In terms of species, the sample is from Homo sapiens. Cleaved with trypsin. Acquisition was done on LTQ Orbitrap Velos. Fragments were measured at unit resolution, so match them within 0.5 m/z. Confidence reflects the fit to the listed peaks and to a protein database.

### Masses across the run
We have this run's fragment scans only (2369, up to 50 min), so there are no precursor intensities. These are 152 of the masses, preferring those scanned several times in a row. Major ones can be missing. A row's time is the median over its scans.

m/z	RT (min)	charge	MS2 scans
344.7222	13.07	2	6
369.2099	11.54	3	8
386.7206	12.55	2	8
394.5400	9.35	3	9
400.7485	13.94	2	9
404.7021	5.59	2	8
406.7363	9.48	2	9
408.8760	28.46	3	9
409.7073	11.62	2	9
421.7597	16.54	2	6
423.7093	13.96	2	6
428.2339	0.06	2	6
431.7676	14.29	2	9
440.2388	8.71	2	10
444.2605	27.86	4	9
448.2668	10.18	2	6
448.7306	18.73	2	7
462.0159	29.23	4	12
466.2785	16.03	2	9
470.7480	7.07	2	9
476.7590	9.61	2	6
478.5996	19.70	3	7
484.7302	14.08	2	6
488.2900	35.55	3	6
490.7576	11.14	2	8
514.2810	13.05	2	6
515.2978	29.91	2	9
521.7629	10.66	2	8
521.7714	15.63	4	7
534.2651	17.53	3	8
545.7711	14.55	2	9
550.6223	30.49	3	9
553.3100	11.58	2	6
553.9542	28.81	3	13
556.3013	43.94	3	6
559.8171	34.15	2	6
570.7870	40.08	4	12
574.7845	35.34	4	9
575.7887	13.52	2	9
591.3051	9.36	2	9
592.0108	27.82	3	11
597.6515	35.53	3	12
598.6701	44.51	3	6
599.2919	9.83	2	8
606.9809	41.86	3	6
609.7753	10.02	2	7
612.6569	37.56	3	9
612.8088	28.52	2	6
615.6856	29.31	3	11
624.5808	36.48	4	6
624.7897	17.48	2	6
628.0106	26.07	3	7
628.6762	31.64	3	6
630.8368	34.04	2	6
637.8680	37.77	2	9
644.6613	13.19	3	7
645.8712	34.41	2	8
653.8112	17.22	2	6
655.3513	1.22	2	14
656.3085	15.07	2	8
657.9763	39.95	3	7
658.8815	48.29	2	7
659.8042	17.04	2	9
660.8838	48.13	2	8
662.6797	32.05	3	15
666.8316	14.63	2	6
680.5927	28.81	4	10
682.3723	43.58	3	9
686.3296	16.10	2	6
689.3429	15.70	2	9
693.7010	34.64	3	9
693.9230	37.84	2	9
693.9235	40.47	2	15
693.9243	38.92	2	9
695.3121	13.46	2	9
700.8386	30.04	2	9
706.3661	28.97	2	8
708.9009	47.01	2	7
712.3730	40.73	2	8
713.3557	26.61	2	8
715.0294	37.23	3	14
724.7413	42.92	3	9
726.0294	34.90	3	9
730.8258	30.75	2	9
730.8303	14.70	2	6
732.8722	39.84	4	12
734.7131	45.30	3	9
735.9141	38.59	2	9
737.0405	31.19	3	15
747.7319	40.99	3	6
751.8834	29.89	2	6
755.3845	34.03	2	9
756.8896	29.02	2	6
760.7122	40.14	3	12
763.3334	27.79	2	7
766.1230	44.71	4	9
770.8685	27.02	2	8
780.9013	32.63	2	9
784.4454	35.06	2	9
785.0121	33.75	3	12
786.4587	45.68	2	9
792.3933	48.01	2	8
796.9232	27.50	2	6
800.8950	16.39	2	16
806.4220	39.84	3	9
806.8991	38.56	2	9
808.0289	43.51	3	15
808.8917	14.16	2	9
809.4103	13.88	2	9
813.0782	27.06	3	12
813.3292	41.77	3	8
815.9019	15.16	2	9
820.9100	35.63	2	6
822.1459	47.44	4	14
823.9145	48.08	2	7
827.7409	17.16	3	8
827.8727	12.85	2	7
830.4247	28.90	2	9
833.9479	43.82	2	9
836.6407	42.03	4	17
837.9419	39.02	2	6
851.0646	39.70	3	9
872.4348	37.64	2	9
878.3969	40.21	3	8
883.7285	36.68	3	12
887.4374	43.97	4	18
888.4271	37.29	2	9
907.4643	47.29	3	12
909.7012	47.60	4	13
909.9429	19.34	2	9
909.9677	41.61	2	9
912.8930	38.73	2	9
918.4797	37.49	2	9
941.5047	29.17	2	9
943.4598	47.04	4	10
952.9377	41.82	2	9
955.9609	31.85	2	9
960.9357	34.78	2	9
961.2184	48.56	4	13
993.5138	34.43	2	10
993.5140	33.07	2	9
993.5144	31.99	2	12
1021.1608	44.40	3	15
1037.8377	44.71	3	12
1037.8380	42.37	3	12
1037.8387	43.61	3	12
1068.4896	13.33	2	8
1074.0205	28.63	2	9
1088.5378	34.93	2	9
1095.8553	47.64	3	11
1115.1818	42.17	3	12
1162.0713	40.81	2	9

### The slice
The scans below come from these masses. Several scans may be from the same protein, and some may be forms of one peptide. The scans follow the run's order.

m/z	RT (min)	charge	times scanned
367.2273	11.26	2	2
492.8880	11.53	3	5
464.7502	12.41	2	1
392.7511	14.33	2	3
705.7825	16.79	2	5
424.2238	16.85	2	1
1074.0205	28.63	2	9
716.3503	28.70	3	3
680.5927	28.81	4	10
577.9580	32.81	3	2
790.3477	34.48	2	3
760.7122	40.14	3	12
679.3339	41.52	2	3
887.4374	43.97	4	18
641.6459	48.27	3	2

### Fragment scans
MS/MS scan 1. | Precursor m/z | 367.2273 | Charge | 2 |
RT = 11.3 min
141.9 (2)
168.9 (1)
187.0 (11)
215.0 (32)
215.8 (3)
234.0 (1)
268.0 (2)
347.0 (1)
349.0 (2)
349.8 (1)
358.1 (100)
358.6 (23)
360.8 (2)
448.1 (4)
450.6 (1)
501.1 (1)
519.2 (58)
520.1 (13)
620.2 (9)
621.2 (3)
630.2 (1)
Suggested sequence: LTATLSK
Match probability: 99%
Protein: Immunoglobulin heavy constant alpha 1 (IGHA1, P01876)
Peaks accounted for:
141.9 (2) ?
168.9 (1) ?
187.0 (11) a2
215.0 (32) b2
215.8 (3) ?
234.0 (1) y2
268.0 (2) b3-18
347.0 (1) y3
349.0 (2) ?
349.8 (1) ?
358.1 (100) precursor-18(2+)
358.6 (23) ?
360.8 (2) ?
448.1 (4) y4
450.6 (1) ?
501.1 (1) y5-18
519.2 (58) y5
520.1 (13) y5 M+1
620.2 (9) y6
621.2 (3) y6 M+1
630.2 (1) ?

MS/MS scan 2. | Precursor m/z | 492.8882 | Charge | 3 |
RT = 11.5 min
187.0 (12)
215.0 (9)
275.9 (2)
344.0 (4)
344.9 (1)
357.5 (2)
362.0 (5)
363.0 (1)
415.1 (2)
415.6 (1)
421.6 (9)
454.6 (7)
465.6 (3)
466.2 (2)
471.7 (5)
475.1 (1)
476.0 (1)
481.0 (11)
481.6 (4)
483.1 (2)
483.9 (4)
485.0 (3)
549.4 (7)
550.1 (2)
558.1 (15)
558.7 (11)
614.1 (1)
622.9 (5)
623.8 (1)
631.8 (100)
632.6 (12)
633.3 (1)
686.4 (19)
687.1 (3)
Suggested sequence: DVM[Oxidation]QGTDEHVVCK
Match probability: 99%
Protein: Immunoglobulin heavy constant mu (IGHM, P01871)
Peaks accounted for:
187.0 (12) a2
215.0 (9) b2
275.9 (2) ?
344.0 (4) ?
344.9 (1) ?
357.5 (2) ?
362.0 (5) b3
363.0 (1) b3 M+1
415.1 (2) ?
415.6 (1) ?
421.6 (9) y11(3+)
454.6 (7) ?
465.6 (3) y8(2+)
466.2 (2) ?
471.7 (5) ?
475.1 (1) ?
476.0 (1) ?
481.0 (11) ?
481.6 (4) ?
483.1 (2) ?
483.9 (4) ?
485.0 (3) ?
549.4 (7) y10-18(2+)
550.1 (2) ?
558.1 (15) y10(2+)
558.7 (11) ?
614.1 (1) ?
622.9 (5) y11-18(2+)
623.8 (1) ?
631.8 (100) y11(2+)
632.6 (12) ?
633.3 (1) ?
686.4 (19) ?
687.1 (3) ?

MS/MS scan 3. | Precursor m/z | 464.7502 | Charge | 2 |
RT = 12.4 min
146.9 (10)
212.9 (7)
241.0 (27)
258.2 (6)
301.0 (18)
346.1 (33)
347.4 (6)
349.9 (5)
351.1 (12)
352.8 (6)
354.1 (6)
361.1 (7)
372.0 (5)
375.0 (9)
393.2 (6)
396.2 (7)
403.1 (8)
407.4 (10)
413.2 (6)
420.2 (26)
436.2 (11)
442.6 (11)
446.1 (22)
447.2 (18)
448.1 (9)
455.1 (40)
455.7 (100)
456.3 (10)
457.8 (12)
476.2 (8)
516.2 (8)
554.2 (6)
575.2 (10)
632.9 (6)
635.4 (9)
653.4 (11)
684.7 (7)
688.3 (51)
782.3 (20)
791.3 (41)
Suggested sequence: HCLVTVEK
Match probability: 99%
Protein: Vitamin K-dependent protein S (PROS1, P07225)
Peaks accounted for:
146.9 (10) y1
212.9 (7) a2
241.0 (27) b2
258.2 (6) y2-18
301.0 (18) ?
346.1 (33) ?
347.4 (6) ?
349.9 (5) ?
351.1 (12) ?
352.8 (6) ?
354.1 (6) b3
361.1 (7) ?
372.0 (5) ?
375.0 (9) y3
393.2 (6) ?
396.2 (7) y7(2+)
403.1 (8) ?
407.4 (10) ?
413.2 (6) ?
420.2 (26) ?
436.2 (11) ?
442.6 (11) ?
446.1 (22) ?
447.2 (18) ?
448.1 (9) ?
455.1 (40) ?
455.7 (100) precursor-18(2+)
456.3 (10) ?
457.8 (12) ?
476.2 (8) y4
516.2 (8) ?
554.2 (6) b5
575.2 (10) y5
632.9 (6) ?
635.4 (9) ?
653.4 (11) b6
684.7 (7) ?
688.3 (51) y6
782.3 (20) b7
791.3 (41) y7

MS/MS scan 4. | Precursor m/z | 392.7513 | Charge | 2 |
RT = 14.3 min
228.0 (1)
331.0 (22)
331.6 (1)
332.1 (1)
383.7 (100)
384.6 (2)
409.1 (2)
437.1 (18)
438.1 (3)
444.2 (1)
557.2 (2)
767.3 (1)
Suggested sequence: QVLLPSK
Match probability: 95%
Protein: Immunoglobulin heavy constant mu (IGHM, P01871) (or a close relative)
Peaks accounted for:
228.0 (1) b2
331.0 (22) y3
331.6 (1) ?
332.1 (1) ?
383.7 (100) precursor-18(2+)
384.6 (2) ?
409.1 (2) ?
437.1 (18) b4-17
438.1 (3) b4-17 M+1
444.2 (1) ?
557.2 (2) y5
767.3 (1) ?

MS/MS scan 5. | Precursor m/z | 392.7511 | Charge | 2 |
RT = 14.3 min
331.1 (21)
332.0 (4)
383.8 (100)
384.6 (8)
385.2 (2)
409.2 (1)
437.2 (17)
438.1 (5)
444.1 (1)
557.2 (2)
Suggested sequence: QVLLPSK
Match probability: 98%
Protein: Immunoglobulin heavy constant mu (IGHM, P01871) (or a close relative)
Peaks accounted for:
331.1 (21) y3
332.0 (4) ?
383.8 (100) precursor-18(2+)
384.6 (8) ?
385.2 (2) ?
409.2 (1) ?
437.2 (17) b4-17
438.1 (5) b4-17 M+1
444.1 (1) ?
557.2 (2) y5

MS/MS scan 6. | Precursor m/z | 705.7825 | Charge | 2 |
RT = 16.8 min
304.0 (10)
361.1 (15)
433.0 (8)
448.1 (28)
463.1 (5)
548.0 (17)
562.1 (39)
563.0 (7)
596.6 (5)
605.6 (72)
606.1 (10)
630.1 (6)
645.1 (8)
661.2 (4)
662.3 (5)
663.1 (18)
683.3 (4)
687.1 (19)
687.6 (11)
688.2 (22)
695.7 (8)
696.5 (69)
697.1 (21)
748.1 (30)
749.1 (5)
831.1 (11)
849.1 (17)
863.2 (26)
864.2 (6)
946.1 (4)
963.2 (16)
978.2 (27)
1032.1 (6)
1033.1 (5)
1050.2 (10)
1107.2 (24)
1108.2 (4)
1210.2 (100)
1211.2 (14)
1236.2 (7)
Suggested sequence: SICEDDWNSGER
Match probability: 99%
Protein: Immunoglobulin heavy constant mu (IGHM, P01871)
Peaks accounted for:
304.0 (10) b3 or y2
361.1 (15) y3
433.0 (8) b4
448.1 (28) y4
463.1 (5) ?
548.0 (17) b5
562.1 (39) y5
563.0 (7) y5 M+1
596.6 (5) y10-18(2+)
605.6 (72) y10(2+)
606.1 (10) ?
630.1 (6) ?
645.1 (8) b6-18
661.2 (4) ?
662.3 (5) y11(2+)
663.1 (18) b6
683.3 (4) ?
687.1 (19) ?
687.6 (11) ?
688.2 (22) ?
695.7 (8) ?
696.5 (69) precursor-18(2+)
697.1 (21) ?
748.1 (30) y6
749.1 (5) y6 M+1
831.1 (11) b7-18
849.1 (17) b7
863.2 (26) y7
864.2 (6) y7 M+1
946.1 (4) b8-17
963.2 (16) b8
978.2 (27) y8
1032.1 (6) b9-18
1033.1 (5) b9-18 M+1
1050.2 (10) b9
1107.2 (24) y9 or b10
1108.2 (4) ?
1210.2 (100) y10
1211.2 (14) y10 M+1
1236.2 (7) b11

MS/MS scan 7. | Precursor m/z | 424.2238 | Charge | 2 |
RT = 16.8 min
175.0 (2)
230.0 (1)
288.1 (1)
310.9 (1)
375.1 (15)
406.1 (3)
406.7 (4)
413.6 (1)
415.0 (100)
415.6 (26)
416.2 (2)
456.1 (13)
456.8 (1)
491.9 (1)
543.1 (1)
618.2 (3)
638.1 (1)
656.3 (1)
Suggested sequence: QTGWSLR
Match probability: 95%
Protein: CD5 antigen-like (CD5L, O43866)
Peaks accounted for:
175.0 (2) y1
230.0 (1) b2
288.1 (1) y2
310.9 (1) ?
375.1 (15) y3
406.1 (3) ?
406.7 (4) ?
413.6 (1) ?
415.0 (100) precursor-18(2+)
415.6 (26) ?
416.2 (2) ?
456.1 (13) b4-17
456.8 (1) ?
491.9 (1) ?
543.1 (1) ?
618.2 (3) y5
638.1 (1) ?
656.3 (1) ?

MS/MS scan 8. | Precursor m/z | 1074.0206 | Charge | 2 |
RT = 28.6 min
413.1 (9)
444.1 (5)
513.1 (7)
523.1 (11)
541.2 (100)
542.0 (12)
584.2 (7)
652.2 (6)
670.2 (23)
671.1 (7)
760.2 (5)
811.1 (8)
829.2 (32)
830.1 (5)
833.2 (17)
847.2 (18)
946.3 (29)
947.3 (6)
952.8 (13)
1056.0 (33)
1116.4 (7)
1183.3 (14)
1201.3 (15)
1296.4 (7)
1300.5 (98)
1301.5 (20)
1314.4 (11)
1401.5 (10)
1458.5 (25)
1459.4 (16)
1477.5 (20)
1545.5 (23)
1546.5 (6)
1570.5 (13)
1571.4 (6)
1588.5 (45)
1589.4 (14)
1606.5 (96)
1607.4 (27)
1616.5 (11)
Suggested sequence: ELGCGAASGTPSGILYEPPAEK
Match probability: 99%
Protein: CD5 antigen-like (CD5L, O43866)
Peaks accounted for:
413.1 (9) ?
444.1 (5) y4
513.1 (7) b6-18
523.1 (11) y5-18
541.2 (100) y5
542.0 (12) y5 M+1
584.2 (7) b7-18
652.2 (6) y6-18
670.2 (23) y6
671.1 (7) ?
760.2 (5) ?
811.1 (8) ?
829.2 (32) b10-18
830.1 (5) b10-18 M+1
833.2 (17) y7
847.2 (18) b10
946.3 (29) y8
947.3 (6) y8 M+1
952.8 (13) y20(2+)
1056.0 (33) ?
1116.4 (7) y10
1183.3 (14) b14-18
1201.3 (15) b14
1296.4 (7) b15-18
1300.5 (98) y12
1301.5 (20) y12 M+1
1314.4 (11) b15
1401.5 (10) y13
1458.5 (25) y14
1459.4 (16) y14 M+1
1477.5 (20) b16
1545.5 (23) y15
1546.5 (6) y15 M+1
1570.5 (13) ?
1571.4 (6) ?
1588.5 (45) b17-18
1589.4 (14) b17-18 M+1
1606.5 (96) b17
1607.4 (27) b17 M+1
1616.5 (11) y16

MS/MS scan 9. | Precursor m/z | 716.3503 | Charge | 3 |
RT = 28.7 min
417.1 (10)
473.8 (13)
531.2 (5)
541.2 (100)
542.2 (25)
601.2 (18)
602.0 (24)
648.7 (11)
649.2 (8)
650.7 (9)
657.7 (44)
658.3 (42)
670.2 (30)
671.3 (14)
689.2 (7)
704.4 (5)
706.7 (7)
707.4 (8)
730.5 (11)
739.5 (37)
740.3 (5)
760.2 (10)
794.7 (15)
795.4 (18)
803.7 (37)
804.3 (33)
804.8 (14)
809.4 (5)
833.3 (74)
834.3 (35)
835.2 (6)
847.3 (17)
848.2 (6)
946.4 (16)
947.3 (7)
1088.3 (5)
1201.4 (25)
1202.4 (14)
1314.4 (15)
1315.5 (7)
The same neutral mass as scan 8, in a different charge state and at about the same time. Recurring here: scan 8's b10, b14, b15, y5, y6, y7 and y8.
Suggested sequence: ELGCGAASGTPSGILYEPPAEK
Match probability: 90%
Protein: CD5 antigen-like (CD5L, O43866)
Peaks accounted for:
417.1 (10) y7(2+)
473.8 (13) y8(2+)
531.2 (5) b6
541.2 (100) y5
542.2 (25) y5 M+1
601.2 (18) b14(2+)
602.0 (24) ?
648.7 (11) b15-18(2+)
649.2 (8) ?
650.7 (9) y12(2+)
657.7 (44) b15(2+)
658.3 (42) ?
670.2 (30) y6
671.3 (14) y6 M+1
689.2 (7) b8
704.4 (5) ?
706.7 (7) ?
707.4 (8) ?
730.5 (11) ?
739.5 (37) b16(2+)
740.3 (5) ?
760.2 (10) ?
794.7 (15) b17-18(2+)
795.4 (18) ?
803.7 (37) b17(2+)
804.3 (33) ?
804.8 (14) ?
809.4 (5) ?
833.3 (74) y7
834.3 (35) y7 M+1
835.2 (6) ?
847.3 (17) b10
848.2 (6) b10 M+1
946.4 (16) y8
947.3 (7) y8 M+1
1088.3 (5) b13
1201.4 (25) b14
1202.4 (14) b14 M+1
1314.4 (15) b15
1315.5 (7) b15 M+1

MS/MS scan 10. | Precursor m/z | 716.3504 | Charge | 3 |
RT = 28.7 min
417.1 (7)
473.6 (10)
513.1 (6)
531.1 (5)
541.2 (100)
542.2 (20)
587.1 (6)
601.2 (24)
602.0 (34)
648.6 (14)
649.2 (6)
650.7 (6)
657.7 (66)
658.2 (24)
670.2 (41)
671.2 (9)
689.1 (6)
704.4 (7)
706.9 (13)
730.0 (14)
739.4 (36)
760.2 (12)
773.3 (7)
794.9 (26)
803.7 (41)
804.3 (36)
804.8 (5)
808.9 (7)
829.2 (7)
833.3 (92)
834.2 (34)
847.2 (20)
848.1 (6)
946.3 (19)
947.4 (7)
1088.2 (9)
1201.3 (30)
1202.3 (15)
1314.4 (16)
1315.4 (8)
The same precursor as scan 9 and at about the same time. The peaks in common include that scan's b17(2+), y5, y6, y7, y7(2+), y8, y8(2+) and y12(2+).
Suggested sequence: ELGCGAASGTPSGILYEPPAEK
Match probability: 90%
Protein: CD5 antigen-like (CD5L, O43866)
Peaks accounted for:
417.1 (7) y7(2+)
473.6 (10) y8(2+)
513.1 (6) b6-18
531.1 (5) b6
541.2 (100) y5
542.2 (20) y5 M+1
587.1 (6) ?
601.2 (24) b14(2+)
602.0 (34) b7 or y11(2+)
648.6 (14) b15-18(2+)
649.2 (6) ?
650.7 (6) y12(2+)
657.7 (66) b15(2+)
658.2 (24) ?
670.2 (41) y6
671.2 (9) ?
689.1 (6) b8
704.4 (7) ?
706.9 (13) ?
730.0 (14) y14(2+)
739.4 (36) b16(2+)
760.2 (12) ?
773.3 (7) y15(2+)
794.9 (26) b17-18(2+)
803.7 (41) b17(2+)
804.3 (36) ?
804.8 (5) ?
808.9 (7) y16(2+)
829.2 (7) b10-18
833.3 (92) y7
834.2 (34) y7 M+1
847.2 (20) b10
848.1 (6) b10 M+1
946.3 (19) y8
947.4 (7) y8 M+1
1088.2 (9) b13
1201.3 (30) b14
1202.3 (15) b14 M+1
1314.4 (16) b15
1315.4 (8) b15 M+1

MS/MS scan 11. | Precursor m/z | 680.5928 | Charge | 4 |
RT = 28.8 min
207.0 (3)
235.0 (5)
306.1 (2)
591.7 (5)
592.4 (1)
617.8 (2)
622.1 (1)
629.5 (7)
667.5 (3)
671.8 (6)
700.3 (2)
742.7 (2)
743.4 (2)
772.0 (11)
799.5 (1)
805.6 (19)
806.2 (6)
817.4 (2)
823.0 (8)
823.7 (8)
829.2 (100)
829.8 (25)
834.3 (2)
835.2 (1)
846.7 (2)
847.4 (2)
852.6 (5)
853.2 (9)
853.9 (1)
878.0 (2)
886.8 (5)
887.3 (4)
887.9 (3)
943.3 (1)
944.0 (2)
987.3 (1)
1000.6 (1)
Suggested sequence: YAATSQVLLPSKDVMQGTDEHVVCK
Match probability: 99%
Protein: Immunoglobulin heavy constant mu (IGHM, P01871)
Peaks accounted for:
207.0 (3) a2
235.0 (5) b2
306.1 (2) ?
591.7 (5) y16(3+)
592.4 (1) ?
617.8 (2) ?
622.1 (1) ?
629.5 (7) y17(3+)
667.5 (3) ?
671.8 (6) ?
700.3 (2) ?
742.7 (2) ?
743.4 (2) ?
772.0 (11) y21(3+)
799.5 (1) ?
805.6 (19) y22(3+)
806.2 (6) ?
817.4 (2) ?
823.0 (8) y23-18(3+)
823.7 (8) ?
829.2 (100) y7
829.8 (25) y15-17(2+) or y15-18(2+)
834.3 (2) ?
835.2 (1) ?
846.7 (2) ?
847.4 (2) ?
852.6 (5) ?
853.2 (9) y24(3+)
853.9 (1) ?
878.0 (2) ?
886.8 (5) ?
887.3 (4) ?
887.9 (3) ?
943.3 (1) ?
944.0 (2) ?
987.3 (1) ?
1000.6 (1) ?

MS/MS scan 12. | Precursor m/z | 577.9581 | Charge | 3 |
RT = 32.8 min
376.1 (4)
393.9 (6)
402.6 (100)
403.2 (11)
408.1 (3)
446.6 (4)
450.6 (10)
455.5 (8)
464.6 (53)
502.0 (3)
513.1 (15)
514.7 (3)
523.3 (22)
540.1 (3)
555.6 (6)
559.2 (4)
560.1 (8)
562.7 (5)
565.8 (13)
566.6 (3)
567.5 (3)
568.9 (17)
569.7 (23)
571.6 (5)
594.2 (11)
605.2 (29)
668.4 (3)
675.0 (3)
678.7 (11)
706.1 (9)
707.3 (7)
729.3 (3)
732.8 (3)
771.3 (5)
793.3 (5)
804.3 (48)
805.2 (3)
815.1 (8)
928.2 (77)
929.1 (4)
Suggested sequence: SCMVGHEALPLAFTQK
Match probability: 99%
Protein: Immunoglobulin heavy constant alpha 1 (IGHA1, P01876) (or a close relative)
Peaks accounted for:
376.1 (4) y3
393.9 (6) ?
402.6 (100) y7(2+)
403.2 (11) ?
408.1 (3) b8(2+)
446.6 (4) ?
450.6 (10) ?
455.5 (8) b9-18(2+)
464.6 (53) b9(2+)
502.0 (3) ?
513.1 (15) b10(2+)
514.7 (3) ?
523.3 (22) y4
540.1 (3) ?
555.6 (6) ?
559.2 (4) y10(2+)
560.1 (8) ?
562.7 (5) ?
565.8 (13) ?
566.6 (3) ?
567.5 (3) ?
568.9 (17) ?
569.7 (23) b11(2+)
571.6 (5) ?
594.2 (11) y5
605.2 (29) b12(2+)
668.4 (3) ?
675.0 (3) ?
678.7 (11) b13(2+)
706.1 (9) y13(2+)
707.3 (7) ?
729.3 (3) b14(2+)
732.8 (3) ?
771.3 (5) y14(2+)
793.3 (5) b15(2+)
804.3 (48) y7
805.2 (3) y7 M+1
815.1 (8) b8
928.2 (77) b9
929.1 (4) b9 M+1

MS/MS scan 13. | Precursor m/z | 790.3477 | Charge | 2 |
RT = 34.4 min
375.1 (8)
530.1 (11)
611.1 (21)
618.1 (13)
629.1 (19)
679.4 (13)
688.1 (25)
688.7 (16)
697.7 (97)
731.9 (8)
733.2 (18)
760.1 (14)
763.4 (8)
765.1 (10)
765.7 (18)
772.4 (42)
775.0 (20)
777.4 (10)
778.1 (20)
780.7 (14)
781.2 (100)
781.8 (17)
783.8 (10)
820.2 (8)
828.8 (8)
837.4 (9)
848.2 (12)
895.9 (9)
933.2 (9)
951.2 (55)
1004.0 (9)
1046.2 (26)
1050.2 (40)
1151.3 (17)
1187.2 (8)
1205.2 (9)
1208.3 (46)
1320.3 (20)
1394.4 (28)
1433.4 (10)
Suggested sequence: GQWGTVCDDGWDIK
Match probability: 99%
Protein: CD5 antigen-like (CD5L, O43866)
Peaks accounted for:
375.1 (8) y3
530.1 (11) b5
611.1 (21) b6-18
618.1 (13) y5
629.1 (19) b6
679.4 (13) ?
688.1 (25) ?
688.7 (16) y12-18(2+)
697.7 (97) y12(2+)
731.9 (8) ?
733.2 (18) y6
760.1 (14) ?
763.4 (8) ?
765.1 (10) ?
765.7 (18) ?
772.4 (42) ?
775.0 (20) ?
777.4 (10) ?
778.1 (20) ?
780.7 (14) ?
781.2 (100) precursor-18(2+)
781.8 (17) ?
783.8 (10) ?
820.2 (8) ?
828.8 (8) ?
837.4 (9) ?
848.2 (12) y7
895.9 (9) ?
933.2 (9) y8-18
951.2 (55) y8
1004.0 (9) ?
1046.2 (26) ?
1050.2 (40) y9
1151.3 (17) y10
1187.2 (8) b11-18
1205.2 (9) b11
1208.3 (46) y11
1320.3 (20) b12
1394.4 (28) y12
1433.4 (10) b13

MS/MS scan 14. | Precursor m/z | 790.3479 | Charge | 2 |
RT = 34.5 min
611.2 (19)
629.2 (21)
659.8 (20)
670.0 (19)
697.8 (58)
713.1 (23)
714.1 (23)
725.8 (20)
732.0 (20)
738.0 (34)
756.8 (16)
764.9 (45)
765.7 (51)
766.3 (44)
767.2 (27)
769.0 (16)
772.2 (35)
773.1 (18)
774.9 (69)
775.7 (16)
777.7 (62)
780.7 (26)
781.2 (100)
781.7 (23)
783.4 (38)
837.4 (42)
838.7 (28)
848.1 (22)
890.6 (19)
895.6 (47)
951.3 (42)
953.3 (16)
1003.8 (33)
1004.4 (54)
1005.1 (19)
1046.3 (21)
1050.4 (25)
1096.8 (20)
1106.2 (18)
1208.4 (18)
The same precursor as scan 13 and at about the same time. The peaks in common include scan 13's b6, y7, y8, y9, y11 and y12(2+).
Suggested sequence: GQWGTVCDDGWDIK
Match probability: 90%
Protein: CD5 antigen-like (CD5L, O43866)
Peaks accounted for:
611.2 (19) b6-18
629.2 (21) b6
659.8 (20) ?
670.0 (19) ?
697.8 (58) y12(2+)
713.1 (23) ?
714.1 (23) ?
725.8 (20) ?
732.0 (20) ?
738.0 (34) ?
756.8 (16) ?
764.9 (45) ?
765.7 (51) ?
766.3 (44) ?
767.2 (27) ?
769.0 (16) ?
772.2 (35) ?
773.1 (18) ?
774.9 (69) ?
775.7 (16) ?
777.7 (62) ?
780.7 (26) ?
781.2 (100) precursor-18(2+)
781.7 (23) ?
783.4 (38) ?
837.4 (42) ?
838.7 (28) ?
848.1 (22) y7
890.6 (19) ?
895.6 (47) ?
951.3 (42) y8
953.3 (16) ?
1003.8 (33) ?
1004.4 (54) ?
1005.1 (19) ?
1046.3 (21) ?
1050.4 (25) y9
1096.8 (20) ?
1106.2 (18) ?
1208.4 (18) y11

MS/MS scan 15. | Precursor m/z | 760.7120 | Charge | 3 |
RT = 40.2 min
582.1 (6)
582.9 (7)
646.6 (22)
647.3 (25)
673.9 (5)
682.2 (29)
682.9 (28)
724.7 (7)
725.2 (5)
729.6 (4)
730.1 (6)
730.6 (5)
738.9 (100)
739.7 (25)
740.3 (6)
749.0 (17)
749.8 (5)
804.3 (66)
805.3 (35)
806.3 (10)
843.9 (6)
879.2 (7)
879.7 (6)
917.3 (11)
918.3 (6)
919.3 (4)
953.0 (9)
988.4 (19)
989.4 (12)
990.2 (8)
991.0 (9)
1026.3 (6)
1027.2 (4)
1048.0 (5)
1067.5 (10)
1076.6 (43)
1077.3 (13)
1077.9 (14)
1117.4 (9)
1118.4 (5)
Compared with scan 12, the neutral mass is about 548.26 Da heavier. The peaks in common include scan 12's y7. Shifted by that mass, divided by the ion's charge: scan 12's b8(2+) to 682.2 (b13(2+) here), b9(2+) to 738.9 (b14(2+) here), b11(2+) to 843.9 (b16(2+) here), b12(2+) to 879.2 (b17(2+) here), b13(2+) to 953.0 (b18(2+) here).
Suggested sequence: KGDTFSCMVGHEALPLAFTQK
Match probability: 99%
Protein: Immunoglobulin heavy constant alpha 1 (IGHA1, P01876)
Peaks accounted for:
582.1 (6) b11(2+)
582.9 (7) ?
646.6 (22) b12(2+)
647.3 (25) ?
673.9 (5) ?
682.2 (29) b13(2+)
682.9 (28) ?
724.7 (7) ?
725.2 (5) ?
729.6 (4) ?
730.1 (6) ?
730.6 (5) ?
738.9 (100) b14(2+)
739.7 (25) ?
740.3 (6) ?
749.0 (17) ?
749.8 (5) ?
804.3 (66) y7
805.3 (35) y7 M+1
806.3 (10) ?
843.9 (6) b16(2+)
879.2 (7) b17(2+)
879.7 (6) ?
917.3 (11) y8
918.3 (6) y8 M+1
919.3 (4) ?
953.0 (9) b18(2+)
988.4 (19) y9
989.4 (12) y9 M+1
990.2 (8) ?
991.0 (9) ?
1026.3 (6) b10
1027.2 (4) b10 M+1
1048.0 (5) y19(2+)
1067.5 (10) b20(2+) or y20-18(2+)
1076.6 (43) y20(2+)
1077.3 (13) ?
1077.9 (14) ?
1117.4 (9) y10
1118.4 (5) y10 M+1

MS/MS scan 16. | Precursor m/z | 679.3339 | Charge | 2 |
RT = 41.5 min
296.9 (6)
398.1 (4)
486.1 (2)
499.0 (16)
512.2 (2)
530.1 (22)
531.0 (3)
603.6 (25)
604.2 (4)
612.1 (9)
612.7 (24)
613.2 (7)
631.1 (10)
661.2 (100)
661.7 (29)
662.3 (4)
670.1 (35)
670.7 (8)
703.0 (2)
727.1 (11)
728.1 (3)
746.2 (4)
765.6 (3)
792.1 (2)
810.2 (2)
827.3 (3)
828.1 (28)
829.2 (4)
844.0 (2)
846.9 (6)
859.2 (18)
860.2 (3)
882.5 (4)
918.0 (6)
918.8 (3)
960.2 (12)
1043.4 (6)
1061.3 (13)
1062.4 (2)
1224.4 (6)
Suggested sequence: LTCLVTDLTTYD
Match probability: 99%
Protein: Immunoglobulin heavy constant mu (IGHM, P01871) (or a close relative)
Peaks accounted for:
296.9 (6) y2
398.1 (4) y3
486.1 (2) ?
499.0 (16) y4
512.2 (2) b5-18
530.1 (22) b5
531.0 (3) b5 M+1
603.6 (25) ?
604.2 (4) ?
612.1 (9) y5
612.7 (24) ?
613.2 (7) ?
631.1 (10) b6
661.2 (100) ?
661.7 (29) ?
662.3 (4) ?
670.1 (35) precursor-18(2+)
670.7 (8) ?
703.0 (2) ?
727.1 (11) y6
728.1 (3) ?
746.2 (4) b7
765.6 (3) ?
792.1 (2) ?
810.2 (2) y7-18
827.3 (3) ?
828.1 (28) y7
829.2 (4) y7 M+1
844.0 (2) ?
846.9 (6) ?
859.2 (18) b8
860.2 (3) b8 M+1
882.5 (4) ?
918.0 (6) ?
918.8 (3) ?
960.2 (12) b9
1043.4 (6) b10-18
1061.3 (13) b10
1062.4 (2) b10 M+1
1224.4 (6) b11

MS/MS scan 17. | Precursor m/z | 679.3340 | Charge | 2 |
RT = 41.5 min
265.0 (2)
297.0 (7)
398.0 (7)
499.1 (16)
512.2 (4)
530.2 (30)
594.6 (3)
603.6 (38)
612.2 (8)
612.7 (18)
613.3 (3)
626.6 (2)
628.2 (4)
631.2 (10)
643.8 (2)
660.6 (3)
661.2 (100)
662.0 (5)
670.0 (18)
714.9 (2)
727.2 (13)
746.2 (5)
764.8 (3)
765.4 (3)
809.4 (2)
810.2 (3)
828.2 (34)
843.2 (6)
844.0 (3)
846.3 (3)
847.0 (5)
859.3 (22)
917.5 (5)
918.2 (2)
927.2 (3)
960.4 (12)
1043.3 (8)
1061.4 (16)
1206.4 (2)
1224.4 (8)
The same precursor as scan 16 and at about the same time. The peaks in common include that scan's b10, b11, y2, y3, y4, y5, y6 and y7.
Suggested sequence: LTCLVTDLTTYD
Match probability: 99%
Protein: Immunoglobulin heavy constant mu (IGHM, P01871) (or a close relative)
Peaks accounted for:
265.0 (2) ?
297.0 (7) y2
398.0 (7) y3
499.1 (16) y4
512.2 (4) b5-18
530.2 (30) b5
594.6 (3) ?
603.6 (38) ?
612.2 (8) y5
612.7 (18) ?
613.3 (3) ?
626.6 (2) ?
628.2 (4) ?
631.2 (10) b6
643.8 (2) ?
660.6 (3) ?
661.2 (100) ?
662.0 (5) ?
670.0 (18) precursor-18(2+)
714.9 (2) ?
727.2 (13) y6
746.2 (5) b7
764.8 (3) ?
765.4 (3) ?
809.4 (2) ?
810.2 (3) y7-18
828.2 (34) y7
843.2 (6) ?
844.0 (3) ?
846.3 (3) ?
847.0 (5) ?
859.3 (22) b8
917.5 (5) ?
918.2 (2) ?
927.2 (3) y8
960.4 (12) b9
1043.3 (8) b10-18
1061.4 (16) b10
1206.4 (2) b11-18
1224.4 (8) b11

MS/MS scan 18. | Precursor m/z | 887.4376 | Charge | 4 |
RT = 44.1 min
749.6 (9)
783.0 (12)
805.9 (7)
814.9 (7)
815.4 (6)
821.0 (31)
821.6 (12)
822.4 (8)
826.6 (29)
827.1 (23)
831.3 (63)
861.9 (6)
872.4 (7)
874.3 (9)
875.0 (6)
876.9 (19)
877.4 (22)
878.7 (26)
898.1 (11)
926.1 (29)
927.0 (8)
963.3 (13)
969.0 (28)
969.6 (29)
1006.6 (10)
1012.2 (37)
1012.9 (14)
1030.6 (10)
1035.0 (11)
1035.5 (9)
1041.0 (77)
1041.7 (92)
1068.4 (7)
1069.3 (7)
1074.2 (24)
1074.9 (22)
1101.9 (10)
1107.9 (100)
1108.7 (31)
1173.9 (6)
Suggested sequence: ILTVSEEEWNTGETYTCVVAHEALPNRVTER
Match probability: 50%
Protein: Immunoglobulin heavy constant mu (IGHM, P01871), if the peptide is right
Peaks accounted for:
749.6 (9) ?
783.0 (12) y21(3+)
805.9 (7) ?
814.9 (7) ?
815.4 (6) ?
821.0 (31) y22(3+)
821.6 (12) ?
822.4 (8) ?
826.6 (29) ?
827.1 (23) ?
831.3 (63) ?
861.9 (6) ?
872.4 (7) ?
874.3 (9) ?
875.0 (6) ?
876.9 (19) ?
877.4 (22) ?
878.7 (26) ?
898.1 (11) y16(2+)
926.1 (29) y24(3+)
927.0 (8) ?
963.3 (13) ?
969.0 (28) y25(3+)
969.6 (29) ?
1006.6 (10) ?
1012.2 (37) y26(3+)
1012.9 (14) ?
1030.6 (10) ?
1035.0 (11) ?
1035.5 (9) ?
1041.0 (77) y27(3+)
1041.7 (92) ?
1068.4 (7) ?
1069.3 (7) ?
1074.2 (24) ?
1074.9 (22) ?
1101.9 (10) ?
1107.9 (100) y29(3+)
1108.7 (31) ?
1173.9 (6) ?

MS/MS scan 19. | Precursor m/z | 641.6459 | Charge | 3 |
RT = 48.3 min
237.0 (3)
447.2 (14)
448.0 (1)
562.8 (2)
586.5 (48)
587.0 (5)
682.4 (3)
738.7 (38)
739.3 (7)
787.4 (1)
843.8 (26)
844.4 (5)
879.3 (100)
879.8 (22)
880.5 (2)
Against scan 15, the neutral mass is about 357.20 Da lighter. Shared peaks include that scan's b13(2+), b14(2+), b16(2+) and b17(2+). Shifted by that mass: that scan's y7 to 447.2 (y4 here).
Suggested sequence: KGDTFSCMVGHEALPLAF
Match probability: 90%
Protein: Immunoglobulin heavy constant alpha 1 (IGHA1, P01876)
Peaks accounted for:
237.0 (3) y2
447.2 (14) y4
448.0 (1) y4 M+1
562.8 (2) ?
586.5 (48) b17(3+)
587.0 (5) ?
682.4 (3) b13(2+)
738.7 (38) b14(2+)
739.3 (7) b7
787.4 (1) ?
843.8 (26) b16(2+)
844.4 (5) ?
879.3 (100) b17(2+)
879.8 (22) ?
880.5 (2) ?

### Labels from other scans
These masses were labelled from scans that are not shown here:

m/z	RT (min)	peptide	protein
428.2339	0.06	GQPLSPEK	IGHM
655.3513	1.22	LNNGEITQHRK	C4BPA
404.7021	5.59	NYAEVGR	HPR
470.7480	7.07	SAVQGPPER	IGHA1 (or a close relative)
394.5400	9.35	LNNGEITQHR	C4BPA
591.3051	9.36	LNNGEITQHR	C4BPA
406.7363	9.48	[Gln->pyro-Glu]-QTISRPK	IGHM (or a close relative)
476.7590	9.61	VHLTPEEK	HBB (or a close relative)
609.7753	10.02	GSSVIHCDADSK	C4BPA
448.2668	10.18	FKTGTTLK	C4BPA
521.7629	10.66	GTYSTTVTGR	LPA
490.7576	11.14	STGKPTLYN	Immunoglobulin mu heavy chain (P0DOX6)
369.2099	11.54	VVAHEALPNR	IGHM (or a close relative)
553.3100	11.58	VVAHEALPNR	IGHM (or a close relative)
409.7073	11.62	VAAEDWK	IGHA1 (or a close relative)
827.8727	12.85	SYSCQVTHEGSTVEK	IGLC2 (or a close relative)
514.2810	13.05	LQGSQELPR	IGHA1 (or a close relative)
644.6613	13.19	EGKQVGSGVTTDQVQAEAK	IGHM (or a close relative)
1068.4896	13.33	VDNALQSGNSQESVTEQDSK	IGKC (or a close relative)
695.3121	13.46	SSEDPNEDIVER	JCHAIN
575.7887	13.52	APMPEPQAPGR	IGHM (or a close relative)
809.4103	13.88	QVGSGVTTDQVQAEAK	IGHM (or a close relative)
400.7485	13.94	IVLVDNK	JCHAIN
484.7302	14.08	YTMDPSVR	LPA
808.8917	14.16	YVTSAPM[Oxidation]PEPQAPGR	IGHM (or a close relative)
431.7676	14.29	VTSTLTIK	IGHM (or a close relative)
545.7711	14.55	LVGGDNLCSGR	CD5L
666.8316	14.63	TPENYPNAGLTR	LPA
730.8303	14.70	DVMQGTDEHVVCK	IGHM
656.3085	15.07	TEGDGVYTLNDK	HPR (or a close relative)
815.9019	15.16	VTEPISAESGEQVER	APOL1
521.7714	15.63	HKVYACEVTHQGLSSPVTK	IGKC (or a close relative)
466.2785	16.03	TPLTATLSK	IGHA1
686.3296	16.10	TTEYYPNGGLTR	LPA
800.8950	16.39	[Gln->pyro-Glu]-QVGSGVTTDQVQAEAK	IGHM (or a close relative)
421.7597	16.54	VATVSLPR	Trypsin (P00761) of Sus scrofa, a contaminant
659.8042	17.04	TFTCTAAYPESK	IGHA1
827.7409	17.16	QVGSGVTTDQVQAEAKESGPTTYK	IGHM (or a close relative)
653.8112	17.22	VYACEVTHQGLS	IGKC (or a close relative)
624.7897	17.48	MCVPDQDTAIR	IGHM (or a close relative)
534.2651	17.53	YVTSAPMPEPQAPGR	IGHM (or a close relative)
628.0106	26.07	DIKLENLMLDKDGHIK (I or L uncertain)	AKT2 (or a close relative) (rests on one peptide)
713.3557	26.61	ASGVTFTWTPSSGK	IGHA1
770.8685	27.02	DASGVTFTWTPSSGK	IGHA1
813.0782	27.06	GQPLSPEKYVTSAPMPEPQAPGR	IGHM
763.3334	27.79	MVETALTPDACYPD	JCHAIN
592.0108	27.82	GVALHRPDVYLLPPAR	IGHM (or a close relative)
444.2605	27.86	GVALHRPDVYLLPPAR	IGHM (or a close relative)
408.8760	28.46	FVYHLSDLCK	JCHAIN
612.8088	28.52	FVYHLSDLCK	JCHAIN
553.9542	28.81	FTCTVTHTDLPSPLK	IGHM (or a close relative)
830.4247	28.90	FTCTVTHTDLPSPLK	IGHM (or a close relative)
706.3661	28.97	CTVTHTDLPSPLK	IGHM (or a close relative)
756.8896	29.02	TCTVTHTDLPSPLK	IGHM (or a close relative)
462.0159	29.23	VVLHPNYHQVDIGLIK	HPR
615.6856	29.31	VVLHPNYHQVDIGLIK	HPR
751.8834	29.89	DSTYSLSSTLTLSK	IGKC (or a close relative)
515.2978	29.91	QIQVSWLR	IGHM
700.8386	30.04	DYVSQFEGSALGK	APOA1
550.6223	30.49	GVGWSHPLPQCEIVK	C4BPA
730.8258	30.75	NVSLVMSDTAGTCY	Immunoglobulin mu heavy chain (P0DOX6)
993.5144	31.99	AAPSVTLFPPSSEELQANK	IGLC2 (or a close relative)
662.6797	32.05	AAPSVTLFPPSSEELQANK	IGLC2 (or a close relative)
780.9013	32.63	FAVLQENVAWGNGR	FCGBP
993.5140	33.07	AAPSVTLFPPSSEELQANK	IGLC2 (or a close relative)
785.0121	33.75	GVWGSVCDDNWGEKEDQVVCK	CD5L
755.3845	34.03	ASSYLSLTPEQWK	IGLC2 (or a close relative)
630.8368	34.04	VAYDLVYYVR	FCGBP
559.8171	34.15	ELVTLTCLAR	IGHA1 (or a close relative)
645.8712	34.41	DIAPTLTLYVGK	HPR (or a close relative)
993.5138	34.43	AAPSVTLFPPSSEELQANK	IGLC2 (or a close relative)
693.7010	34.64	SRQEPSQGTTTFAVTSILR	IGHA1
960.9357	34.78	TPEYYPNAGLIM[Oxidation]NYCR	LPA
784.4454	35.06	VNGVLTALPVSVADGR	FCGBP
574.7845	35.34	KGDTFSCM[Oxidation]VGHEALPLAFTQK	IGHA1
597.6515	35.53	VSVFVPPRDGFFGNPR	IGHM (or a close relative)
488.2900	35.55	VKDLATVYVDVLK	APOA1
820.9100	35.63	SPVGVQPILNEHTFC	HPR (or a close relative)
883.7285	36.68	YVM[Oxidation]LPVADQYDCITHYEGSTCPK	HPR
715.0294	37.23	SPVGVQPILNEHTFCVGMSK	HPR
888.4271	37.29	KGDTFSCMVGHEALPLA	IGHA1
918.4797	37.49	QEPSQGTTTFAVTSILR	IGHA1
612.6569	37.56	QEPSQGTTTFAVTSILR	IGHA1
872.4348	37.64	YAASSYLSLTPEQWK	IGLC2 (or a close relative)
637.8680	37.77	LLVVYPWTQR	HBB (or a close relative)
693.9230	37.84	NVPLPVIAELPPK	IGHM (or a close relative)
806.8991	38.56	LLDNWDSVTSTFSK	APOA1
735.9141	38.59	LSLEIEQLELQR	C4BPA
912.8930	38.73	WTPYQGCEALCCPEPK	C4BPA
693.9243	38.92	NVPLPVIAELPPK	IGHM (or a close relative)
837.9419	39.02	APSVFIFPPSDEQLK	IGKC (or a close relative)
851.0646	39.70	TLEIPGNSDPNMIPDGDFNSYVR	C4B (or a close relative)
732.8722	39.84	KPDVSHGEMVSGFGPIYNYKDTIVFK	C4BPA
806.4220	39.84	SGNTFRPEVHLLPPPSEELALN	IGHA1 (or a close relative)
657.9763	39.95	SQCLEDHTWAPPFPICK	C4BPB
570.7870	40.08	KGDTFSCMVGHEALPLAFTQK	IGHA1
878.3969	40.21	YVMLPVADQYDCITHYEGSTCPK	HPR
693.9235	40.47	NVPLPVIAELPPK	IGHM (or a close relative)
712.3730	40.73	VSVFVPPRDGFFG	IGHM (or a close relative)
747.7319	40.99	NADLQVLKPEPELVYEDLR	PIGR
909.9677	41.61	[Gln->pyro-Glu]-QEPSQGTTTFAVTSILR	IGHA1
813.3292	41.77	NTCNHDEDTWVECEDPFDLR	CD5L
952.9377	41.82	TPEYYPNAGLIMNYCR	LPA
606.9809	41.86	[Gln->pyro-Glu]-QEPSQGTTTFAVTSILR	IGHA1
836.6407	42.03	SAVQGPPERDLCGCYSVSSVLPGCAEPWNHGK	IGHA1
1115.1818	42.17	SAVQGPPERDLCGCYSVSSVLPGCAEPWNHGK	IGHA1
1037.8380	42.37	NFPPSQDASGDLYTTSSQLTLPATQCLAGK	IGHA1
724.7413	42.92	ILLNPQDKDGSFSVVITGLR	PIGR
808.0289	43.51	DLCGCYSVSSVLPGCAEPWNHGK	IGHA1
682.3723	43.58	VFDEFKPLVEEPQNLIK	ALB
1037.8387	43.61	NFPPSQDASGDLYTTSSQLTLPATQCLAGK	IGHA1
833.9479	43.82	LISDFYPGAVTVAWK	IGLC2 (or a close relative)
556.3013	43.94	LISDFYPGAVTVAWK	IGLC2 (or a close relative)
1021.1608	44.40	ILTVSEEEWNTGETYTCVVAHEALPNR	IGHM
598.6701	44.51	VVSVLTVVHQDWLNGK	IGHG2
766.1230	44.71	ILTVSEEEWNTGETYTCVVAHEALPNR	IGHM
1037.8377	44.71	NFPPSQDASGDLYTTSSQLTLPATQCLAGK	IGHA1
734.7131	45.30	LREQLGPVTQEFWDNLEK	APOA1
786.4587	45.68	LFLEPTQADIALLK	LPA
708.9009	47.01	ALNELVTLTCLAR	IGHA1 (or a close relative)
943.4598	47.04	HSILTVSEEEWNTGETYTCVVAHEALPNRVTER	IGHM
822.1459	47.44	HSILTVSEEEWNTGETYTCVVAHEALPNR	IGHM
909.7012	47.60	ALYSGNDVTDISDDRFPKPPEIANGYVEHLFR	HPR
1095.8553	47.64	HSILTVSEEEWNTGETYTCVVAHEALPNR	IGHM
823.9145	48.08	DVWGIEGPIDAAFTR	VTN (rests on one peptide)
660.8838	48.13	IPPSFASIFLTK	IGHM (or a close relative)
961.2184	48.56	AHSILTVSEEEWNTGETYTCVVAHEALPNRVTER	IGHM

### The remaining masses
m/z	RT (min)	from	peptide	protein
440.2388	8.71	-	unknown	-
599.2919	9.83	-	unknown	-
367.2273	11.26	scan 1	LTATLSK	IGHA1
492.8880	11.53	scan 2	DVM[Oxidation]QGTDEHVVCK	IGHM
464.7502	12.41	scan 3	HCLVTVEK	PROS1
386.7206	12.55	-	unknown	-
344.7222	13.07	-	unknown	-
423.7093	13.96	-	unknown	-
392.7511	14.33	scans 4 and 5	QVLLPSK	IGHM (or a close relative)
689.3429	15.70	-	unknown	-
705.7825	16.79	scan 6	SICEDDWNSGER	IGHM
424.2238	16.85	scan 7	QTGWSLR	CD5L
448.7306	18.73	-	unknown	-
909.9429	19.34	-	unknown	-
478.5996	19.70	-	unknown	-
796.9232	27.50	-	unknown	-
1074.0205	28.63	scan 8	ELGCGAASGTPSGILYEPPAEK	CD5L
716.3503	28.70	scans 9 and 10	ELGCGAASGTPSGILYEPPAEK	CD5L
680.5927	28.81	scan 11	YAATSQVLLPSKDVMQGTDEHVVCK	IGHM
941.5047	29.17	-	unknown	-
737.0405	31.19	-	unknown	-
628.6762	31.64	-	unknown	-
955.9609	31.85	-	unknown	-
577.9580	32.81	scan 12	SCMVGHEALPLAFTQK	IGHA1 (or a close relative)
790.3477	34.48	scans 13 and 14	GQWGTVCDDGWDIK	CD5L
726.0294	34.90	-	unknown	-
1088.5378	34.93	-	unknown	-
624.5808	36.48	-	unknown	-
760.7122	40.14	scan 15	KGDTFSCMVGHEALPLAFTQK	IGHA1
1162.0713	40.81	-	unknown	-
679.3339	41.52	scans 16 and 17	LTCLVTDLTTYD	IGHM (or a close relative)
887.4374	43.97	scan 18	ILTVSEEEWNTGETYTCVVAHEALPNRVTER (uncertain)	IGHM, if the peptide is right
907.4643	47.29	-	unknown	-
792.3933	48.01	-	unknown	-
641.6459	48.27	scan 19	KGDTFSCMVGHEALPLAF	IGHA1
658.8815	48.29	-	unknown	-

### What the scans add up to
- Scans 1, 12, 15 and 19: 4 peptides of Immunoglobulin heavy constant alpha 1 (IGHA1, P01876). These scans cover residues 215-221 and 307-327 of its 398 residues. 1 of the peptides could also come from a close relative.
- Scans 2, 4, 5, 6, 11, 16 and 17: 5 peptides of Immunoglobulin heavy constant mu (IGHM, P01871). These scans cover residues 65-89, 242-253 and 289-300 of its 474 residues. 2 of the peptides could also come from a close relative. Scan 18 may belong here too.
- Scans 7, 8, 9, 10, 13 and 14: 3 peptides of CD5 antigen-like (CD5L, O43866). These scans cover residues 43-56, 64-85 and 164-170 of its 347 residues.